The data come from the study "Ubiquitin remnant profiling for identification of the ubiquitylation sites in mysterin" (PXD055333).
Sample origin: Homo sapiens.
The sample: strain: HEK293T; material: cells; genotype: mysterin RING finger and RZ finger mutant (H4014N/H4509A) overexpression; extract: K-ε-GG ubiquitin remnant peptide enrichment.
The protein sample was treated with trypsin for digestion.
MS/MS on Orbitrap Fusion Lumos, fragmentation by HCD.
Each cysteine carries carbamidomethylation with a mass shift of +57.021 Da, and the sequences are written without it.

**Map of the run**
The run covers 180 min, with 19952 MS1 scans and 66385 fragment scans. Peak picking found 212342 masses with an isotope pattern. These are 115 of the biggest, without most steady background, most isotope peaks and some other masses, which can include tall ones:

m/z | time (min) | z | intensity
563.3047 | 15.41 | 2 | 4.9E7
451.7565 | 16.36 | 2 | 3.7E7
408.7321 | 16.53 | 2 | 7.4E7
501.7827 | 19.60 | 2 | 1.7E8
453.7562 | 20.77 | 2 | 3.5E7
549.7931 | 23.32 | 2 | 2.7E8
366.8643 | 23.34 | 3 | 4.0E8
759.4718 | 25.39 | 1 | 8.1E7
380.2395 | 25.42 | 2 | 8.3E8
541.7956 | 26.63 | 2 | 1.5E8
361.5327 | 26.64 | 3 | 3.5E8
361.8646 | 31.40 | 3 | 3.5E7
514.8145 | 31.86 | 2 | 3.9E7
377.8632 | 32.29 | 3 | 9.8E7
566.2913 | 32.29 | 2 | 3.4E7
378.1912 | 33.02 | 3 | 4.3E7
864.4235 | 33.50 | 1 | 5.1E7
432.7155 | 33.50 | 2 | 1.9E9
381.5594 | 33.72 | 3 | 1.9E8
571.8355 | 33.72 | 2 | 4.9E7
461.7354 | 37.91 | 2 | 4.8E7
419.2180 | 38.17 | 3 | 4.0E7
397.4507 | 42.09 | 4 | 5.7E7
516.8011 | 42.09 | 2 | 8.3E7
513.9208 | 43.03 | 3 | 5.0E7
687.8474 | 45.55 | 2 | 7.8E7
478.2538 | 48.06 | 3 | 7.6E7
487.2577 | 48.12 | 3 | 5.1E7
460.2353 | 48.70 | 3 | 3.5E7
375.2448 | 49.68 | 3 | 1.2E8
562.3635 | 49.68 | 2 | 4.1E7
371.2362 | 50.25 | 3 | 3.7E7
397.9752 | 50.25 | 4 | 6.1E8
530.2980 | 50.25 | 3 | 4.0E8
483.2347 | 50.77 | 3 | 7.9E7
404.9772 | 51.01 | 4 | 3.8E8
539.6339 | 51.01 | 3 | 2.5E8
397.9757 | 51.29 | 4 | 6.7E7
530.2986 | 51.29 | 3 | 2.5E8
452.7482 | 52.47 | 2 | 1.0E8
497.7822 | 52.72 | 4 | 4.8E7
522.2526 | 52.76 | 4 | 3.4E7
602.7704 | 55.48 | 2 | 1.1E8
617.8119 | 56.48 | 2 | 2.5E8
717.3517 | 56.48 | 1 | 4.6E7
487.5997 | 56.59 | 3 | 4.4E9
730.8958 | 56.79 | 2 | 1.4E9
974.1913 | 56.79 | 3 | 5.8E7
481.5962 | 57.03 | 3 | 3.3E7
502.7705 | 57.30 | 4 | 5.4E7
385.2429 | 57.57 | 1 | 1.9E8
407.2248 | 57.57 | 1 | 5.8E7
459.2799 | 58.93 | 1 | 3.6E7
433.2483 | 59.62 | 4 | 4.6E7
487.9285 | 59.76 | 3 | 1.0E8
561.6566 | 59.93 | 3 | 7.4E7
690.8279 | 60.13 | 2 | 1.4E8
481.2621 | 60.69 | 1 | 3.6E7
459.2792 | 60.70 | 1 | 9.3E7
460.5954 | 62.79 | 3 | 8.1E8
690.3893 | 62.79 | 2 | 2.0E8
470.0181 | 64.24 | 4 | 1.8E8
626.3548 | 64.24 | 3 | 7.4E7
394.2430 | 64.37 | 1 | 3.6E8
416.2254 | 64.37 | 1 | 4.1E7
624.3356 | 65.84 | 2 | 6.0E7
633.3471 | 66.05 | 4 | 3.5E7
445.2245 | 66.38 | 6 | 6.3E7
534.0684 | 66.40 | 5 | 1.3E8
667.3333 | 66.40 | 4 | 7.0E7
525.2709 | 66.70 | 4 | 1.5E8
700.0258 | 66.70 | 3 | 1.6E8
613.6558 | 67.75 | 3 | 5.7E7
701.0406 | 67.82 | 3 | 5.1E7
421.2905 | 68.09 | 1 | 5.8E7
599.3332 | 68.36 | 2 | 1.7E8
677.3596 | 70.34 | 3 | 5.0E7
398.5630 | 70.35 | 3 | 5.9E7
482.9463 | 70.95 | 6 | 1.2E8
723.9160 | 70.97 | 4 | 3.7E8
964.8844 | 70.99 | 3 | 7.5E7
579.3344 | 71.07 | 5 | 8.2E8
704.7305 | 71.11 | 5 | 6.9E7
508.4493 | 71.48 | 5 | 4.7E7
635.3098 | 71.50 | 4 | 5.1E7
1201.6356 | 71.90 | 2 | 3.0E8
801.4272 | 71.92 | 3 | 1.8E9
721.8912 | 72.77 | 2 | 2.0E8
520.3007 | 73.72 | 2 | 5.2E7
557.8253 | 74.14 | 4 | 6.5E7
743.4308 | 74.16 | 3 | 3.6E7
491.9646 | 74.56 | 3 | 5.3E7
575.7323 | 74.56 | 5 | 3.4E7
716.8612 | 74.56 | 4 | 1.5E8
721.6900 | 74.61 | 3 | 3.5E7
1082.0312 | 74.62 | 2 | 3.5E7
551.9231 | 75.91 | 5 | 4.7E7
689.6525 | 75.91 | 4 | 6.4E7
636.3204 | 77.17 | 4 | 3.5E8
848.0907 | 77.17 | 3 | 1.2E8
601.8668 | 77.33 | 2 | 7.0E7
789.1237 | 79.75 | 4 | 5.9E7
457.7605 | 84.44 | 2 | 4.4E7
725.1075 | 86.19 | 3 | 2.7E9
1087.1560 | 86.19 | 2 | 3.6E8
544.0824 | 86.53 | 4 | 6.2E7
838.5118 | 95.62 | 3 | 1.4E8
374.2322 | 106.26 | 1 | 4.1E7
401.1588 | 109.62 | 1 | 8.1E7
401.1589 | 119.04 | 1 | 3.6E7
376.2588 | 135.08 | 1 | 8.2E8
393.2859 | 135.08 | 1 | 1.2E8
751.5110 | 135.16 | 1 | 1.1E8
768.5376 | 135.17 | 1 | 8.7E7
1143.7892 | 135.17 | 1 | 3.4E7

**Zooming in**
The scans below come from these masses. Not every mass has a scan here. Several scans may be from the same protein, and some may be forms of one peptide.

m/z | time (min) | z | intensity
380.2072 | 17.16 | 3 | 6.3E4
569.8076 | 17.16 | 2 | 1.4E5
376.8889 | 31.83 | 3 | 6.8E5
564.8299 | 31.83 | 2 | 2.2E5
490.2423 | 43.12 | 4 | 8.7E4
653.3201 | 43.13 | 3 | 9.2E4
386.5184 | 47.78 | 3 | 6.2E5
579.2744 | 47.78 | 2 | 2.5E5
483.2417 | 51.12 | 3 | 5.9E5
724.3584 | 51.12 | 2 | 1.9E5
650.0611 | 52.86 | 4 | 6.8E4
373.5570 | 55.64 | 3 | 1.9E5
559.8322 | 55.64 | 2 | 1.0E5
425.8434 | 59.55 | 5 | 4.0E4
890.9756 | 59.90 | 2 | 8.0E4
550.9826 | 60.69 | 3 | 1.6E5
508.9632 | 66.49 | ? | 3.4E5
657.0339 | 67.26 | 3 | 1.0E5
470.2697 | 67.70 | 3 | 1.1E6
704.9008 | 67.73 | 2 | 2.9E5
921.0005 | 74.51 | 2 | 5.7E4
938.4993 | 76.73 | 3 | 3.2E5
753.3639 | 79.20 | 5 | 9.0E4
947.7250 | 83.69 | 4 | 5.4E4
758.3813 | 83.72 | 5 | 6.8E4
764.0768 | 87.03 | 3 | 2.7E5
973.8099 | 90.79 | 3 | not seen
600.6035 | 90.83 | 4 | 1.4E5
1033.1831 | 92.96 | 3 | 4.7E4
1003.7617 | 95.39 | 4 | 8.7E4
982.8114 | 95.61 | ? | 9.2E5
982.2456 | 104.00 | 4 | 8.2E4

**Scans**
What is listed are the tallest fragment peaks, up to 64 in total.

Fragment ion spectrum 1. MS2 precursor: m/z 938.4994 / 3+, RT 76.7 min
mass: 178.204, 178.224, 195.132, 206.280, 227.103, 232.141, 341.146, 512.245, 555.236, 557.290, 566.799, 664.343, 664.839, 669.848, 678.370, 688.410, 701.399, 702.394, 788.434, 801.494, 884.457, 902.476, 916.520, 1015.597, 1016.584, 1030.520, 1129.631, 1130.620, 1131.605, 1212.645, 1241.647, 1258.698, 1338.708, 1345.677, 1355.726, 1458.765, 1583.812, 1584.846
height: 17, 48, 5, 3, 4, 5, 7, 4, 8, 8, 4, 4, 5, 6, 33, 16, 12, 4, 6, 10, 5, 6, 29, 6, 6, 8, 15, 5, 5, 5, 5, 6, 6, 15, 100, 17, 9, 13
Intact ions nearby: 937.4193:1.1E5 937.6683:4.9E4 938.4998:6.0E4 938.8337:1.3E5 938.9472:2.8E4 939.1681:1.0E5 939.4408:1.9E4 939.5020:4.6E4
Shortlist:
1. MK(+114.04)TILSNQTVDIPENVDITLK(+114.04)GR | 0.40
Labelled peaks:
| m/z | ion |
|---|---|
| 232.141 | y2 |
| 688.410 | y5 |
| 801.494 | y6 |
| 916.520 | y7 |
| 1015.597 | y8 |
| 1129.631 | y9 |
| 1355.726 | y11 |
| 678.370 | y11 2+ |
| 701.399 | b5 |
| 788.434 | b6 |
| 902.476 | b7 |
| 1345.677 | b11 |
| 1458.765 | b12 |
| 1241.647 | y10-NH3 |
| 1338.708 | y11-NH3 |
| 669.848 | y11-NH3 2+ |
| 884.457 | b7-H2O |
| 557.290 | b9-H2O 2+ |
| 1212.645 | b10-H2O |
| 664.343 | b11-H2O 2+ |
| 227.103 | int PE |
| 341.146 | int PEN |
| 664.839 | b11-H2O 2+ isotope |

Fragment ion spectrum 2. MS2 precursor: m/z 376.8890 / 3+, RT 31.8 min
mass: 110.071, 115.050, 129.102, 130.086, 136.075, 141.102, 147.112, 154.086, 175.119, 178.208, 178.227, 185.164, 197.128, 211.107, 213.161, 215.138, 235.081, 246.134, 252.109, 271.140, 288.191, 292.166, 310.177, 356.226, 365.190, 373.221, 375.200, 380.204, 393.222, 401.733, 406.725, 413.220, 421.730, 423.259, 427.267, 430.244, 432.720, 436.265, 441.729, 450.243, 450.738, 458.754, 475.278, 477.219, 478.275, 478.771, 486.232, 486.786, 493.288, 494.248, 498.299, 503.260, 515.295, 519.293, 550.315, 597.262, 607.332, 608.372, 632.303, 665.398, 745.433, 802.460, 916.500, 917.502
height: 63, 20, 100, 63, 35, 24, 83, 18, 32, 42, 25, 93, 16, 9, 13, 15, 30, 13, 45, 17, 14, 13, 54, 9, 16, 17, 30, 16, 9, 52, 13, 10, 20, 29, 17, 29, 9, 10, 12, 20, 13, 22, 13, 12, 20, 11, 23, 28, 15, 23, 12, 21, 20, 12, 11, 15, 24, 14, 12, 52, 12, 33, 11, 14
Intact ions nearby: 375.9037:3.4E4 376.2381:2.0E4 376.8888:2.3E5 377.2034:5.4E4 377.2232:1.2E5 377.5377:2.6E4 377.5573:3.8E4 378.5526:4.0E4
Shortlist:
1. VINHK(+114.04)LYK | 0.99
Labelled peaks:
| m/z | ion |
|---|---|
| 147.112 | y1 |
| 310.177 | y2 |
| 423.259 | y3 |
| 665.398 | y4 |
| 802.460 | y5 |
| 401.733 | y5 2+ |
| 916.500 | y6 |
| 458.754 | y6 2+ |
| 515.295 | y7 2+ |
| 213.161 | b2 |
| 129.102 | y1-H2O |
| 130.086 | y1-NH3 |
| 292.166 | y2-H2O |
| 393.222 | y5-NH3 2+ |
| 450.243 | y6-NH3 2+ |
| 185.164 | a2 |
| 252.109 | int NH |
| 356.226 | int K(+114.04)L |
| 380.204 | int HK(+114.04) |
| 493.288 | int HK(+114.04)L |
| 494.248 | int NHK(+114.04) |
| 519.293 | int K(+114.04)LY |
| 607.332 | int INHK(+114.04) |
| 110.071 | immonium H |
| 136.075 | immonium Y |

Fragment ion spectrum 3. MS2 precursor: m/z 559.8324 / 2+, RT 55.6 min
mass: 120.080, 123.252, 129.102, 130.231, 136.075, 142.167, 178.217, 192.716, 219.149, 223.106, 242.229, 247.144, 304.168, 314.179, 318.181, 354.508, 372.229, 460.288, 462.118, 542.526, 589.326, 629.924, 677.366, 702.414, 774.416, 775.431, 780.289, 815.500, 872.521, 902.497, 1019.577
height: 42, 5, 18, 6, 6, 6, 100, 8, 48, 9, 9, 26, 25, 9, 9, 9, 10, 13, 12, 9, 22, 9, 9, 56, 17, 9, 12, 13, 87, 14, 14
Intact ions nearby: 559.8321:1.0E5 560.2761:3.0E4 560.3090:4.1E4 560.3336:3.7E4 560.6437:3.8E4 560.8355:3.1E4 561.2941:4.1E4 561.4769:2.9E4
Shortlist:
1. VFGILEK(+114.04)AK | 0.95
Labelled peaks:
| m/z | ion |
|---|---|
| 460.288 | y3 |
| 589.326 | y4 |
| 702.414 | y5 |
| 815.500 | y6 |
| 872.521 | y7 |
| 247.144 | b2 |
| 304.168 | b3 |
| 129.102 | y1-H2O |
| 219.149 | a2 |
| 318.181 | int FGI |
| 120.080 | immonium F |

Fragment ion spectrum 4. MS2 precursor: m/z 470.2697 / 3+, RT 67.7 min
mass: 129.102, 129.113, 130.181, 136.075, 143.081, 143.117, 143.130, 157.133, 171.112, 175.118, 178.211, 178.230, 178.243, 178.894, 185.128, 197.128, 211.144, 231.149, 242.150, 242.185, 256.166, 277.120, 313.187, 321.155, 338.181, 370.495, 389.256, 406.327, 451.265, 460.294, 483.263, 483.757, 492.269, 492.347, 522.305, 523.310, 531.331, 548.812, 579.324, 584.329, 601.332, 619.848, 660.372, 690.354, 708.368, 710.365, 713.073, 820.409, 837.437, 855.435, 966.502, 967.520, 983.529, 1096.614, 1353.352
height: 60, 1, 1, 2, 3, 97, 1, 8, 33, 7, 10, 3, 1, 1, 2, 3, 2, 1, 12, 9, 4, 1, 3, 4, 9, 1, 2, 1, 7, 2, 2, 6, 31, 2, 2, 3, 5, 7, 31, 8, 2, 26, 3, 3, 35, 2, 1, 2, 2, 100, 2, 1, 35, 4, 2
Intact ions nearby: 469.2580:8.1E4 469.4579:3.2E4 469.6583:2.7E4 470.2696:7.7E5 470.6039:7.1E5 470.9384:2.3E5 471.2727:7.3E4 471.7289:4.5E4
Shortlist:
1. GLAAIKFEGAIYR | 0.99
Labelled peaks:
| m/z | ion |
|---|---|
| 175.118 | y1 |
| 338.181 | y2 |
| 451.265 | y3 |
| 522.305 | y4 |
| 579.324 | y5 |
| 708.368 | y6 |
| 855.435 | y7 |
| 983.529 | y8 |
| 492.269 | y8 2+ |
| 1096.614 | y9 |
| 548.812 | y9 2+ |
| 584.329 | y10 2+ |
| 619.848 | y11 2+ |
| 171.112 | b2 |
| 242.150 | b3 |
| 313.187 | b4 |
| 321.155 | y2-NH3 |
| 690.354 | y6-H2O |
| 966.502 | y8-NH3 |
| 483.263 | y8-H2O 2+ |
| 483.757 | y8-NH3 2+ |
| 143.117 | a2 |
| 143.081 | int AA |
| 157.133 | int LA-CO |
| 185.128 | int LA |
| 242.185 | int IK |
| 256.166 | int LAA |
| 277.120 | int FE |
| 389.256 | int IKF |
| 460.294 | int AIKF |
| 129.113 | immonium R |
| 136.075 | immonium Y |

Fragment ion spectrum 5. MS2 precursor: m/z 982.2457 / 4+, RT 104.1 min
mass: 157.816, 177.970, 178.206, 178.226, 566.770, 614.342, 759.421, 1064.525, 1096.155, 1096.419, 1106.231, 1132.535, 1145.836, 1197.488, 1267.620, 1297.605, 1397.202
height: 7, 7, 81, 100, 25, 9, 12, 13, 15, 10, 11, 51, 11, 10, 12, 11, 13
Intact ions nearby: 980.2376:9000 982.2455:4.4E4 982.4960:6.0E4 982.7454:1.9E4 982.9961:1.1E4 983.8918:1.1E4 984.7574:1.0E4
Shortlist: not identified

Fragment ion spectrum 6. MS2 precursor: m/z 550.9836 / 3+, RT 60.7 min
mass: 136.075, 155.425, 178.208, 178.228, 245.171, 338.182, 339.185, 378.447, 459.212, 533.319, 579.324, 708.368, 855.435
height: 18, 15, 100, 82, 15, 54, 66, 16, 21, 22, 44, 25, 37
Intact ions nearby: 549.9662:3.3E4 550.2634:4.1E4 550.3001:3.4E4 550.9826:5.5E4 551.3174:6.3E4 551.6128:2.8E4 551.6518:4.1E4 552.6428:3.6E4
Shortlist:
1. KGLAAIK(+114.04)FEGAIYR | 0.45
2. K(+114.04)GLAAIKFEGAIYR | 0.40
Localization is not certain.
Labelled peaks for the first candidate:
| m/z | ion |
|---|---|
| 338.182 | y2 |
| 579.324 | y5 |
| 708.368 | y6 |
| 855.435 | y7 |
| 136.075 | immonium Y |

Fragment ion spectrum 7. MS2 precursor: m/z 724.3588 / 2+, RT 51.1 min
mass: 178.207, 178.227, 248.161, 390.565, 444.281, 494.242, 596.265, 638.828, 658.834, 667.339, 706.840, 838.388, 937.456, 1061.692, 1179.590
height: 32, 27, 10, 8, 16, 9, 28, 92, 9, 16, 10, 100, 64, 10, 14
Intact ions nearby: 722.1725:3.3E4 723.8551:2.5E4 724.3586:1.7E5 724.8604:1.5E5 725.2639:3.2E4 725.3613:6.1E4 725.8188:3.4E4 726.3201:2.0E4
Shortlist:
1. NGPK(+114.04)VLEFNCR | 0.99
Labelled peaks:
| m/z | ion |
|---|---|
| 596.265 | y4 |
| 838.388 | y6 |
| 937.456 | y7 |
| 1179.590 | y8 |
| 638.828 | y9 2+ |
| 667.339 | y10 2+ |
| 494.242 | b4-NH3 |

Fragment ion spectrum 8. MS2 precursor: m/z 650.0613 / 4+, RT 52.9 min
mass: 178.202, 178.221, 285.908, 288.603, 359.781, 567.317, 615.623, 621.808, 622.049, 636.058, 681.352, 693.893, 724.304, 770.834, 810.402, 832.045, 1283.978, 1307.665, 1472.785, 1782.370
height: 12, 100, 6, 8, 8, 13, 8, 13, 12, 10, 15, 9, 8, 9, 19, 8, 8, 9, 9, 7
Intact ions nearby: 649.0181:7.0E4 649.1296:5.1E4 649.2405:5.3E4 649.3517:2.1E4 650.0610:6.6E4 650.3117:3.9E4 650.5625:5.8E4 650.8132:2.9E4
Shortlist:
1. SDEDKDKEGEALEVK(+114.04)ENSGYLK | 0.35
2. SDEDK(+114.04)DKEGEALEVKENSGYLK | 0.15
3. SDEDKDK(+114.04)EGEALEVKENSGYLK | 0.10
Localization is not certain.
Labelled peaks for the first candidate:
| m/z | ion |
|---|---|
| 567.317 | y5 |
| 681.352 | y6 |
| 810.402 | y7 |

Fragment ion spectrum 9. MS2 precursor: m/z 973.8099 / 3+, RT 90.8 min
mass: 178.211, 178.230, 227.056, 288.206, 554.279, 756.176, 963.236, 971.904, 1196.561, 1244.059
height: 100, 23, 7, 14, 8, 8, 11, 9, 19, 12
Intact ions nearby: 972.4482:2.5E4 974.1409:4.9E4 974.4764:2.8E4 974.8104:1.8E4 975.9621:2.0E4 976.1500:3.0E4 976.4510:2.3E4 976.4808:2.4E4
Shortlist:
1. NPGVWLNTTQPLCK(+114.04)AFMVTDEDIR | 0.60
Labelled peaks:
| m/z | ion |
|---|---|
| 288.206 | y2 |
| 1196.561 | y10 |
| 554.279 | b5 |

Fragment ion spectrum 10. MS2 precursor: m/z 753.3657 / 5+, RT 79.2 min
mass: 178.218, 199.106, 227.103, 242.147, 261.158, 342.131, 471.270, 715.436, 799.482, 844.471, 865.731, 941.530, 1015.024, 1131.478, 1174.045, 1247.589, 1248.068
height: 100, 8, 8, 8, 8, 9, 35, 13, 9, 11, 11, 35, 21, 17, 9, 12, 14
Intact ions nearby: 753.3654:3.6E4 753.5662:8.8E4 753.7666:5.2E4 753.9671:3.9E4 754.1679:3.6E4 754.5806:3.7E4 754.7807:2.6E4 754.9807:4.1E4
Shortlist:
1. AVAGKEEEDSDPEK(+114.04)ALRNEYFEAEPEDLVAGIK | 0.55
Labelled peaks:
| m/z | ion |
|---|---|
| 715.436 | y7 |
| 844.471 | y8 |
| 941.530 | y9 |
| 471.270 | y9 2+ |
| 242.147 | b3 |
| 1131.478 | b11 |
| 342.131 | int DPE |

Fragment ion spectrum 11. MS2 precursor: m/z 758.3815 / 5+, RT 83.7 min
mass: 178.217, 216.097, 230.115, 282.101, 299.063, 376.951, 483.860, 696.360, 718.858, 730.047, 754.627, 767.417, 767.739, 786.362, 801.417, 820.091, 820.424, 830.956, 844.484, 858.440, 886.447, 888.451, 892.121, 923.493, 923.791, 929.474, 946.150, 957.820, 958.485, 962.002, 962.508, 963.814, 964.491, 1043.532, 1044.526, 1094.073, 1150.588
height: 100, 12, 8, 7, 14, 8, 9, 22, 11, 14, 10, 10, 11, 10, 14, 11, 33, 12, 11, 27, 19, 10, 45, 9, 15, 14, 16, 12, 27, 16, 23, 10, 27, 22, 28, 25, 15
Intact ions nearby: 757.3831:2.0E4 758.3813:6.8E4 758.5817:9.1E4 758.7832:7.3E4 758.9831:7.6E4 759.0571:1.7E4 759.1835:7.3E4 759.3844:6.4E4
Shortlist:
1. GVTQEVDGLSQTDGTLTYFDK(+114.04)VDKNREELFLR | 0.55
2. GVTQEVDGLSQTDGTLTYFDKVDK(+114.04)NREELFLR | 0.35
Localization is not certain.
Labelled peaks for the first candidate:
| m/z | ion |
|---|---|
| 830.956 | y12 2+ |
| 962.002 | y14 2+ |
| 1043.532 | y15 2+ |
| 1094.073 | y16 2+ |
| 1150.588 | y17 2+ |
| 767.417 | y17 3+ |
| 820.091 | y19 3+ |
| 858.440 | y20 3+ |
| 892.121 | y21 3+ |
| 963.814 | y23 3+ |
| 786.362 | b8 |
| 962.508 | y14 2+ isotope |

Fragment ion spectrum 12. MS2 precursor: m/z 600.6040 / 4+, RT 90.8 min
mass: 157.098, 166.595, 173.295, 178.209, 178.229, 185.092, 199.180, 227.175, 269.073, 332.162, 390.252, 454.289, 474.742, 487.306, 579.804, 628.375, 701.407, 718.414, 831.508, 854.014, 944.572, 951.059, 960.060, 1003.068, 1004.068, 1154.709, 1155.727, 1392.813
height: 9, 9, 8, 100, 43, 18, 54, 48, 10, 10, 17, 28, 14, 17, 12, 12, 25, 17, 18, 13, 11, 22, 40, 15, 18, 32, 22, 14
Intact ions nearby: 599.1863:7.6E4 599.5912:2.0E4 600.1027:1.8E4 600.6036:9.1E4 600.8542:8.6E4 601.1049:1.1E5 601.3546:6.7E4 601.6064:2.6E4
Shortlist:
1. ILAPSPDSLLHTPLIIK(+114.04)ELSK | 0.80
2. ILAPSPDSLLHTPLIIKELSK(+114.04) | 0.10
Localization is not certain.
Labelled peaks for the first candidate:
| m/z | ion |
|---|---|
| 718.414 | y5 |
| 831.508 | y6 |
| 944.572 | y7 |
| 1154.709 | y9 |
| 628.375 | y10 2+ |
| 1392.813 | y11 |
| 1003.068 | y17 2+ |
| 701.407 | y18 3+ |
| 227.175 | b2 |
| 951.059 | y16-NH3 2+ |
| 199.180 | a2 |
| 157.098 | int PS-CO |
| 185.092 | int PS |

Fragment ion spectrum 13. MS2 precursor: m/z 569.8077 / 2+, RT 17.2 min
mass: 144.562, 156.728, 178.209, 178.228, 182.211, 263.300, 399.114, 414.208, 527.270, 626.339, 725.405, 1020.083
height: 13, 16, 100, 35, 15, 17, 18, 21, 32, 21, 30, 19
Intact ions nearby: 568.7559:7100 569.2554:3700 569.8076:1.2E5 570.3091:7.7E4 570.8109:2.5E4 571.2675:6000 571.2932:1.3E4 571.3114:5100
Shortlist:
1. NGK(+114.04)VVTHGGR | 0.90
Labelled peaks:
| m/z | ion |
|---|---|
| 527.270 | y5 |
| 626.339 | y6 |
| 725.405 | y7 |
| 414.208 | b3 |

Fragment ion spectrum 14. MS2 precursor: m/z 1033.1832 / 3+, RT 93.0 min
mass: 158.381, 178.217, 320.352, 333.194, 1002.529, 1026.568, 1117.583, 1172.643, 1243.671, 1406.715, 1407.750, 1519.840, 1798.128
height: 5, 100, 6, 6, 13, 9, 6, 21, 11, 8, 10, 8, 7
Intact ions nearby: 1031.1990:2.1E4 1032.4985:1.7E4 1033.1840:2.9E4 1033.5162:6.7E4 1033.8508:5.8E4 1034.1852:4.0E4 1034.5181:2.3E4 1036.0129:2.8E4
Shortlist:
1. TVDGMQQEGTPYTGILYAGIMLTK(+114.04)NGPK | 0.55
2. TVDGMQQEGTPYTGILYAGIMLTKNGPK(+114.04) | 0.05
Localization is not certain.
Labelled peaks for the first candidate:
| m/z | ion |
|---|---|
| 1002.529 | y8 |
| 1172.643 | y10 |
| 1243.671 | y11 |
| 1519.840 | y13 |

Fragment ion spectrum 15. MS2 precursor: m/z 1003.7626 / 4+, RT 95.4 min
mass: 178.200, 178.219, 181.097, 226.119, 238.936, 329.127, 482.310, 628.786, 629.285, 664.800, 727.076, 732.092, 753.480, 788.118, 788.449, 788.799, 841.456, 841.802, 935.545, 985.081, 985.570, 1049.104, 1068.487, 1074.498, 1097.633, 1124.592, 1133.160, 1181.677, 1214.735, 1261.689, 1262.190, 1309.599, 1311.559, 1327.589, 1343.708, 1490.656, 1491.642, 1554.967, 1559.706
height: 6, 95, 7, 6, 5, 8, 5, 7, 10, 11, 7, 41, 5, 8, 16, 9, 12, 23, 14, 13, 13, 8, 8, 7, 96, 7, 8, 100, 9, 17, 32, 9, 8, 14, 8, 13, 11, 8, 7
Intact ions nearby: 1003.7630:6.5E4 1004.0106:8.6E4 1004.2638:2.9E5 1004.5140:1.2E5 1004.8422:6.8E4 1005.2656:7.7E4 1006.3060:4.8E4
Shortlist:
1. LLEGDGGPNTGGMGAYCPAPQVSNDLLLK(+114.04)IKDTVLQR | 0.45
2. LLEGDGGPNTGGMGAYCPAPQVSNDLLLKIK(+114.04)DTVLQR | 0.40
Localization is not certain.
Labelled peaks for the first candidate:
| m/z | ion |
|---|---|
| 1214.735 | y9 |
| 935.545 | y15 2+ |
| 985.081 | y16 2+ |
| 1049.104 | y17 2+ |
| 1097.633 | y18 2+ |
| 732.092 | y18 3+ |
| 1133.160 | y19 2+ |
| 1181.677 | y20 2+ |
| 788.118 | y20 3+ |
| 1261.689 | y21 2+ |
| 841.456 | y21 3+ |
| 1068.487 | b12 |
| 1327.589 | b15 |
| 1490.656 | b16 |
| 1309.599 | b15-H2O |
| 226.119 | int PQ |
| 329.127 | int CPA |
| 788.449 | y20 3+ isotope |
| 1262.190 | y21 2+ isotope |

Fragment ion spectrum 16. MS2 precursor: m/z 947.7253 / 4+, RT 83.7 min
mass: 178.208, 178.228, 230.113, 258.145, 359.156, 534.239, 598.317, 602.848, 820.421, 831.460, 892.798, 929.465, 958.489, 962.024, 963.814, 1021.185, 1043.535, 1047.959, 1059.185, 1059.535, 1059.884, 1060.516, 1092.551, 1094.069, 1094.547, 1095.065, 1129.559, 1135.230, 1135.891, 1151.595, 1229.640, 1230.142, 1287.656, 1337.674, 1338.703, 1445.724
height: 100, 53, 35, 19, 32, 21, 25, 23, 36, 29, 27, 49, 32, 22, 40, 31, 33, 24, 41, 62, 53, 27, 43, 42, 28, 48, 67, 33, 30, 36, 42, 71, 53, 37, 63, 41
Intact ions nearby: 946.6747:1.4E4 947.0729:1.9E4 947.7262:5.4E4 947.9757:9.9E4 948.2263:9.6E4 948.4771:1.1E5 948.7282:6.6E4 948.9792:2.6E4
Shortlist:
1. GVTQEVDGLSQTDGTLTYFDK(+114.04)VDKNREELFLR | 0.75
2. GVTQEVDGLSQTDGTLTYFDKVDK(+114.04)NREELFLR | 0.10
Localization is not certain.
Labelled peaks for the first candidate:
| m/z | ion |
|---|---|
| 602.848 | y9 2+ |
| 962.024 | y14 2+ |
| 1043.535 | y15 2+ |
| 1094.069 | y16 2+ |
| 1229.640 | y19 2+ |
| 1337.674 | y21 2+ |
| 963.814 | y23 3+ |
| 258.145 | b3 |
| 1230.142 | y19 2+ isotope |

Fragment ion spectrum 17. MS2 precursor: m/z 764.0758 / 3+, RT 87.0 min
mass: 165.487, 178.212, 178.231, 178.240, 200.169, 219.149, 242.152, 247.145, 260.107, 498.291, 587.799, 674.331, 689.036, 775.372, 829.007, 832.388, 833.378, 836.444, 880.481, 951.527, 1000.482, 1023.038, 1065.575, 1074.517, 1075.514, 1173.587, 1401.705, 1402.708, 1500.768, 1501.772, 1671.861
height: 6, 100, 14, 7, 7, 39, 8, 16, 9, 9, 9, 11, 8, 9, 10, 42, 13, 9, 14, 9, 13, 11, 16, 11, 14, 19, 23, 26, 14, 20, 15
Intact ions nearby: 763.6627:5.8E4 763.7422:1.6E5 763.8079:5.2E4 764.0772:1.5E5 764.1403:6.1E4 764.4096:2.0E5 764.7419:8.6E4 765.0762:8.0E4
Shortlist: no reliable match

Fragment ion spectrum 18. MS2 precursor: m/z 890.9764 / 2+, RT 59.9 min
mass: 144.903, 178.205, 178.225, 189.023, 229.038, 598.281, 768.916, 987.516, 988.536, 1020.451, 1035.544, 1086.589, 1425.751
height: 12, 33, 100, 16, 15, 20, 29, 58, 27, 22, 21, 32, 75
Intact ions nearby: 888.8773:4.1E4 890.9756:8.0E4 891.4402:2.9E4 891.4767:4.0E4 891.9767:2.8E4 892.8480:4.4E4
Shortlist:
1. LNQPELVAQK(+114.04)WGQR | 0.60
Labelled peaks:
| m/z | ion |
|---|---|
| 987.516 | y7 |
| 1086.589 | y8 |
| 1425.751 | y11 |

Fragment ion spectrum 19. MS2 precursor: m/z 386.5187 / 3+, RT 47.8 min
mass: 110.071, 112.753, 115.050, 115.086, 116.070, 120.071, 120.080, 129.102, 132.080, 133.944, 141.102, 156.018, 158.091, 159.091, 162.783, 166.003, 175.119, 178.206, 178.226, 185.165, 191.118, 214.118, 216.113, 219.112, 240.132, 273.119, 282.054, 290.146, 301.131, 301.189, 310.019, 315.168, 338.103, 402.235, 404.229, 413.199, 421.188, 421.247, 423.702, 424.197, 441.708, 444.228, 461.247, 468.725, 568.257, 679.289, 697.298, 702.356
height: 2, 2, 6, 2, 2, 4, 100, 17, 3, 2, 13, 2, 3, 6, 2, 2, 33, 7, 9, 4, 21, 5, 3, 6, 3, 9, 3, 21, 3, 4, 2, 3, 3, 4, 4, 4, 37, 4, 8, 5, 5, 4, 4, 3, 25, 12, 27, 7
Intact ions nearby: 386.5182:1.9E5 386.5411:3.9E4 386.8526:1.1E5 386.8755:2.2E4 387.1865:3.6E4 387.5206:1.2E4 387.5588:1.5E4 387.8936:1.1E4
Shortlist:
1. FAK(+114.04)EFMDR | 0.99
Labelled peaks:
| m/z | ion |
|---|---|
| 175.119 | y1 |
| 290.146 | y2 |
| 421.188 | y3 |
| 568.257 | y4 |
| 697.298 | y5 |
| 219.112 | b2 |
| 461.247 | b3 |
| 158.091 | y1-NH3 |
| 273.119 | y2-NH3 |
| 679.289 | y5-H2O |
| 444.228 | b3-NH3 |
| 191.118 | a2 |
| 120.080 | immonium F |

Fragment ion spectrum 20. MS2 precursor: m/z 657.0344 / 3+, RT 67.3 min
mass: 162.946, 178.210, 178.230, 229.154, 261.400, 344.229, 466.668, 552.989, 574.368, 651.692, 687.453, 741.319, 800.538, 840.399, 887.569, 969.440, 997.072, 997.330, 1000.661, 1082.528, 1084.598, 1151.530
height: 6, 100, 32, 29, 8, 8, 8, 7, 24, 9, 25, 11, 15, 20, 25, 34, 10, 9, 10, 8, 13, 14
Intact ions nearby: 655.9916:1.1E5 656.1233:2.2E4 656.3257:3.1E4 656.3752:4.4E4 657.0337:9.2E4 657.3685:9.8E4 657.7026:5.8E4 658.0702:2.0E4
Shortlist:
1. DFNHINVELSLLGK(+114.04)KK | 0.45
2. DFNHINVELSLLGKK(+114.04)K | 0.40
Localization is not certain.
Labelled peaks for the first candidate:
| m/z | ion |
|---|---|
| 574.368 | y4 |
| 687.453 | y5 |
| 344.229 | y5 2+ |
| 800.538 | y6 |
| 887.569 | y7 |
| 1000.661 | y8 |
| 840.399 | b7 |
| 969.440 | b8 |
| 1082.528 | b9 |

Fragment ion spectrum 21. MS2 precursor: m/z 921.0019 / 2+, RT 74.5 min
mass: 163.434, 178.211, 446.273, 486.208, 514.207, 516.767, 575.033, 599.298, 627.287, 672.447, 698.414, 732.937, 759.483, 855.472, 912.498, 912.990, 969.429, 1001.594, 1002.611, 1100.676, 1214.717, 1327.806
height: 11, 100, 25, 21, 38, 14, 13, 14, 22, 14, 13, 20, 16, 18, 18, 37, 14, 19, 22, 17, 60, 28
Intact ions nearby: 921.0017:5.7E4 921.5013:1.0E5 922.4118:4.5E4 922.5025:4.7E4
Shortlist:
1. DFNHINVELSLLGK(+114.04)K | 0.95
2. DFNHINVELSLLGKK(+114.04) | 0.05
Localization is not certain.
Labelled peaks for the first candidate:
| m/z | ion |
|---|---|
| 446.273 | y3 |
| 672.447 | y5 |
| 759.483 | y6 |
| 1001.594 | y8 |
| 1100.676 | y9 |
| 1214.717 | y10 |
| 1327.806 | y11 |
| 732.937 | y12 2+ |
| 514.207 | b4 |
| 627.287 | b5 |
| 969.429 | b8 |
| 486.208 | a4 |
| 599.298 | a5 |
| 912.498 | precursor-NH3 2+ |

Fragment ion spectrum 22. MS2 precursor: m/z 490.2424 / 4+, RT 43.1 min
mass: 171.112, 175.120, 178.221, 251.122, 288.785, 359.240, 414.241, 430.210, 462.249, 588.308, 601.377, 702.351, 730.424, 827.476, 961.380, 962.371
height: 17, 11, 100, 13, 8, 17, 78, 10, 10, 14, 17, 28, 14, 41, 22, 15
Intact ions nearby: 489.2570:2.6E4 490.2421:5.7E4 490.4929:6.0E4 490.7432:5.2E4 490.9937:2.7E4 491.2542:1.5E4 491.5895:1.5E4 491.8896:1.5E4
Shortlist:
1. AVAGKEEEDSDPEK(+114.04)ALR | 0.90
Labelled peaks:
| m/z | ion |
|---|---|
| 175.120 | y1 |
| 359.240 | y3 |
| 601.377 | y4 |
| 730.424 | y5 |
| 827.476 | y6 |
| 414.241 | y6 2+ |
| 171.112 | b2 |

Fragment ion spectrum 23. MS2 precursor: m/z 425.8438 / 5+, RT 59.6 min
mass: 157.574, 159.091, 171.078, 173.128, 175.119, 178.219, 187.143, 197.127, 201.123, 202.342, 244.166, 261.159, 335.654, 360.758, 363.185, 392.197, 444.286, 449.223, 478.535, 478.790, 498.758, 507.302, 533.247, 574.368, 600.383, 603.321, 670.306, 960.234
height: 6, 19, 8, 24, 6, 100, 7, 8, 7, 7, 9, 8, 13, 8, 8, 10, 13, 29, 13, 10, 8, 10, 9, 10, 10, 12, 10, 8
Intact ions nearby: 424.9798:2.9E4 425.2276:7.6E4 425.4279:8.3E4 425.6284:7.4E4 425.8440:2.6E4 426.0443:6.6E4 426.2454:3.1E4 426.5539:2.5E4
Shortlist:
1. RDFNHINVELSLLGK(+114.04)KK | 0.45
2. RDFNHINVELSLLGKK(+114.04)K | 0.40
Localization is not certain.
Labelled peaks for the first candidate:
| m/z | ion |
|---|---|
| 574.368 | y4 |
| 444.286 | y7 2+ |
| 533.247 | b4 |
| 670.306 | b5 |
| 335.654 | b5 2+ |
| 392.197 | b6 2+ |
| 449.223 | b7 2+ |
| 498.758 | b8 2+ |

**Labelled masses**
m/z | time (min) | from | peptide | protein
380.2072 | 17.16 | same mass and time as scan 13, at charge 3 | NGK(+114.04)VVTHGGR | GART
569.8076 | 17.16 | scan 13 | NGK(+114.04)VVTHGGR | GART
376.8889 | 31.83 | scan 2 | VINHK(+114.04)LYK | GART
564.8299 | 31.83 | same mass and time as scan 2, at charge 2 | VINHK(+114.04)LYK | GART
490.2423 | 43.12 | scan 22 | AVAGKEEEDSDPEK(+114.04)ALR | ABCA3
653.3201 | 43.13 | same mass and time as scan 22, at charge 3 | AVAGKEEEDSDPEK(+114.04)ALR | ABCA3
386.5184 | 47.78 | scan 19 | FAK(+114.04)EFMDR | GART
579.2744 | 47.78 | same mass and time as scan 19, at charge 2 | FAK(+114.04)EFMDR | GART
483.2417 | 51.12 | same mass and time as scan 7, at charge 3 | NGPK(+114.04)VLEFNCR | GART
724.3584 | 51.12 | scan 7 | NGPK(+114.04)VLEFNCR | GART
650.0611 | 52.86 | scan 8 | SDEDKDKEGEALEVK(+114.04)ENSGYLK (only a guess) | TOMM70, if the peptide is right
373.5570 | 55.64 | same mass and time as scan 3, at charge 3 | VFGILEK(+114.04)AK | ABCA3
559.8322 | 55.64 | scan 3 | VFGILEK(+114.04)AK | ABCA3
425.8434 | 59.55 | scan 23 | RDFNHINVELSLLGK(+114.04)KK (site uncertain) | RPL9
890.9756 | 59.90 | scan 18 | LNQPELVAQK(+114.04)WGQR (uncertain) | GABPA, if the peptide is right
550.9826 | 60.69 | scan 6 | KGLAAIK(+114.04)FEGAIYR (site uncertain) | GART
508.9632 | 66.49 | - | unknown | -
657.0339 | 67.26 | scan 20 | DFNHINVELSLLGK(+114.04)KK (site uncertain) | RPL9
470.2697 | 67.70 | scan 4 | GLAAIKFEGAIYR | GART
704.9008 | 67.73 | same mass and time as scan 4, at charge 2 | GLAAIKFEGAIYR | GART
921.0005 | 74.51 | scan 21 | DFNHINVELSLLGK(+114.04)K (site uncertain) | RPL9
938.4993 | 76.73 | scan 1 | MK(+114.04)TILSNQTVDIPENVDITLK(+114.04)GR (only a guess) | RPL9, if the peptide is right
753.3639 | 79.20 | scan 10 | AVAGKEEEDSDPEK(+114.04)ALRNEYFEAEPEDLVAGIK (uncertain) | ABCA3, if the peptide is right
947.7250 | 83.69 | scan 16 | GVTQEVDGLSQTDGTLTYFDK(+114.04)VDKNREELFLR (site uncertain) | ATP11C
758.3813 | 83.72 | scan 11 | GVTQEVDGLSQTDGTLTYFDK(+114.04)VDKNREELFLR (site uncertain) | ATP11C
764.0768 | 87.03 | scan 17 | unknown | -
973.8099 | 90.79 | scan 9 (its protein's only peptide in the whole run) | NPGVWLNTTQPLCK(+114.04)AFMVTDEDIR (uncertain) | MBD3, if the peptide is right (rests on one peptide)
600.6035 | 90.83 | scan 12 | ILAPSPDSLLHTPLIIK(+114.04)ELSK (site uncertain) | ABCA3
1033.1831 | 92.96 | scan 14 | TVDGMQQEGTPYTGILYAGIMLTK(+114.04)NGPK (uncertain) | GART, if the peptide is right
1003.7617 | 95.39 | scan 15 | LLEGDGGPNTGGMGAYCPAPQVSNDLLLK(+114.04)IKDTVLQR (site uncertain) | GART
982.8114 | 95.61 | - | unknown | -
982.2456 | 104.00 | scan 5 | unknown | -

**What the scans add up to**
- Scans 2, 4, 6, 7, 13, 15 and 19: 7 peptides of Trifunctional purine biosynthetic protein adenosine-3 (GART, P22102). These scans cover residues 109-116, 221-257, 282-292, 376-385, 405-418 and 862-869 of its 1010 residues. Scan 14 may belong here too.
- Scans 3, 12 and 22: 3 peptides of Phospholipid-transporting ATPase ABCA3 (ABCA3, Q99758). These scans cover residues 499-515, 1368-1388 and 1662-1670 of its 1704 residues. Scan 10 may belong here too.
- Scans 20, 21 and 23: 3 peptides of Large ribosomal subunit protein uL6 (RPL9, P32969). These scans cover residues 36-52 of its 192 residues. Scan 1 may belong here too.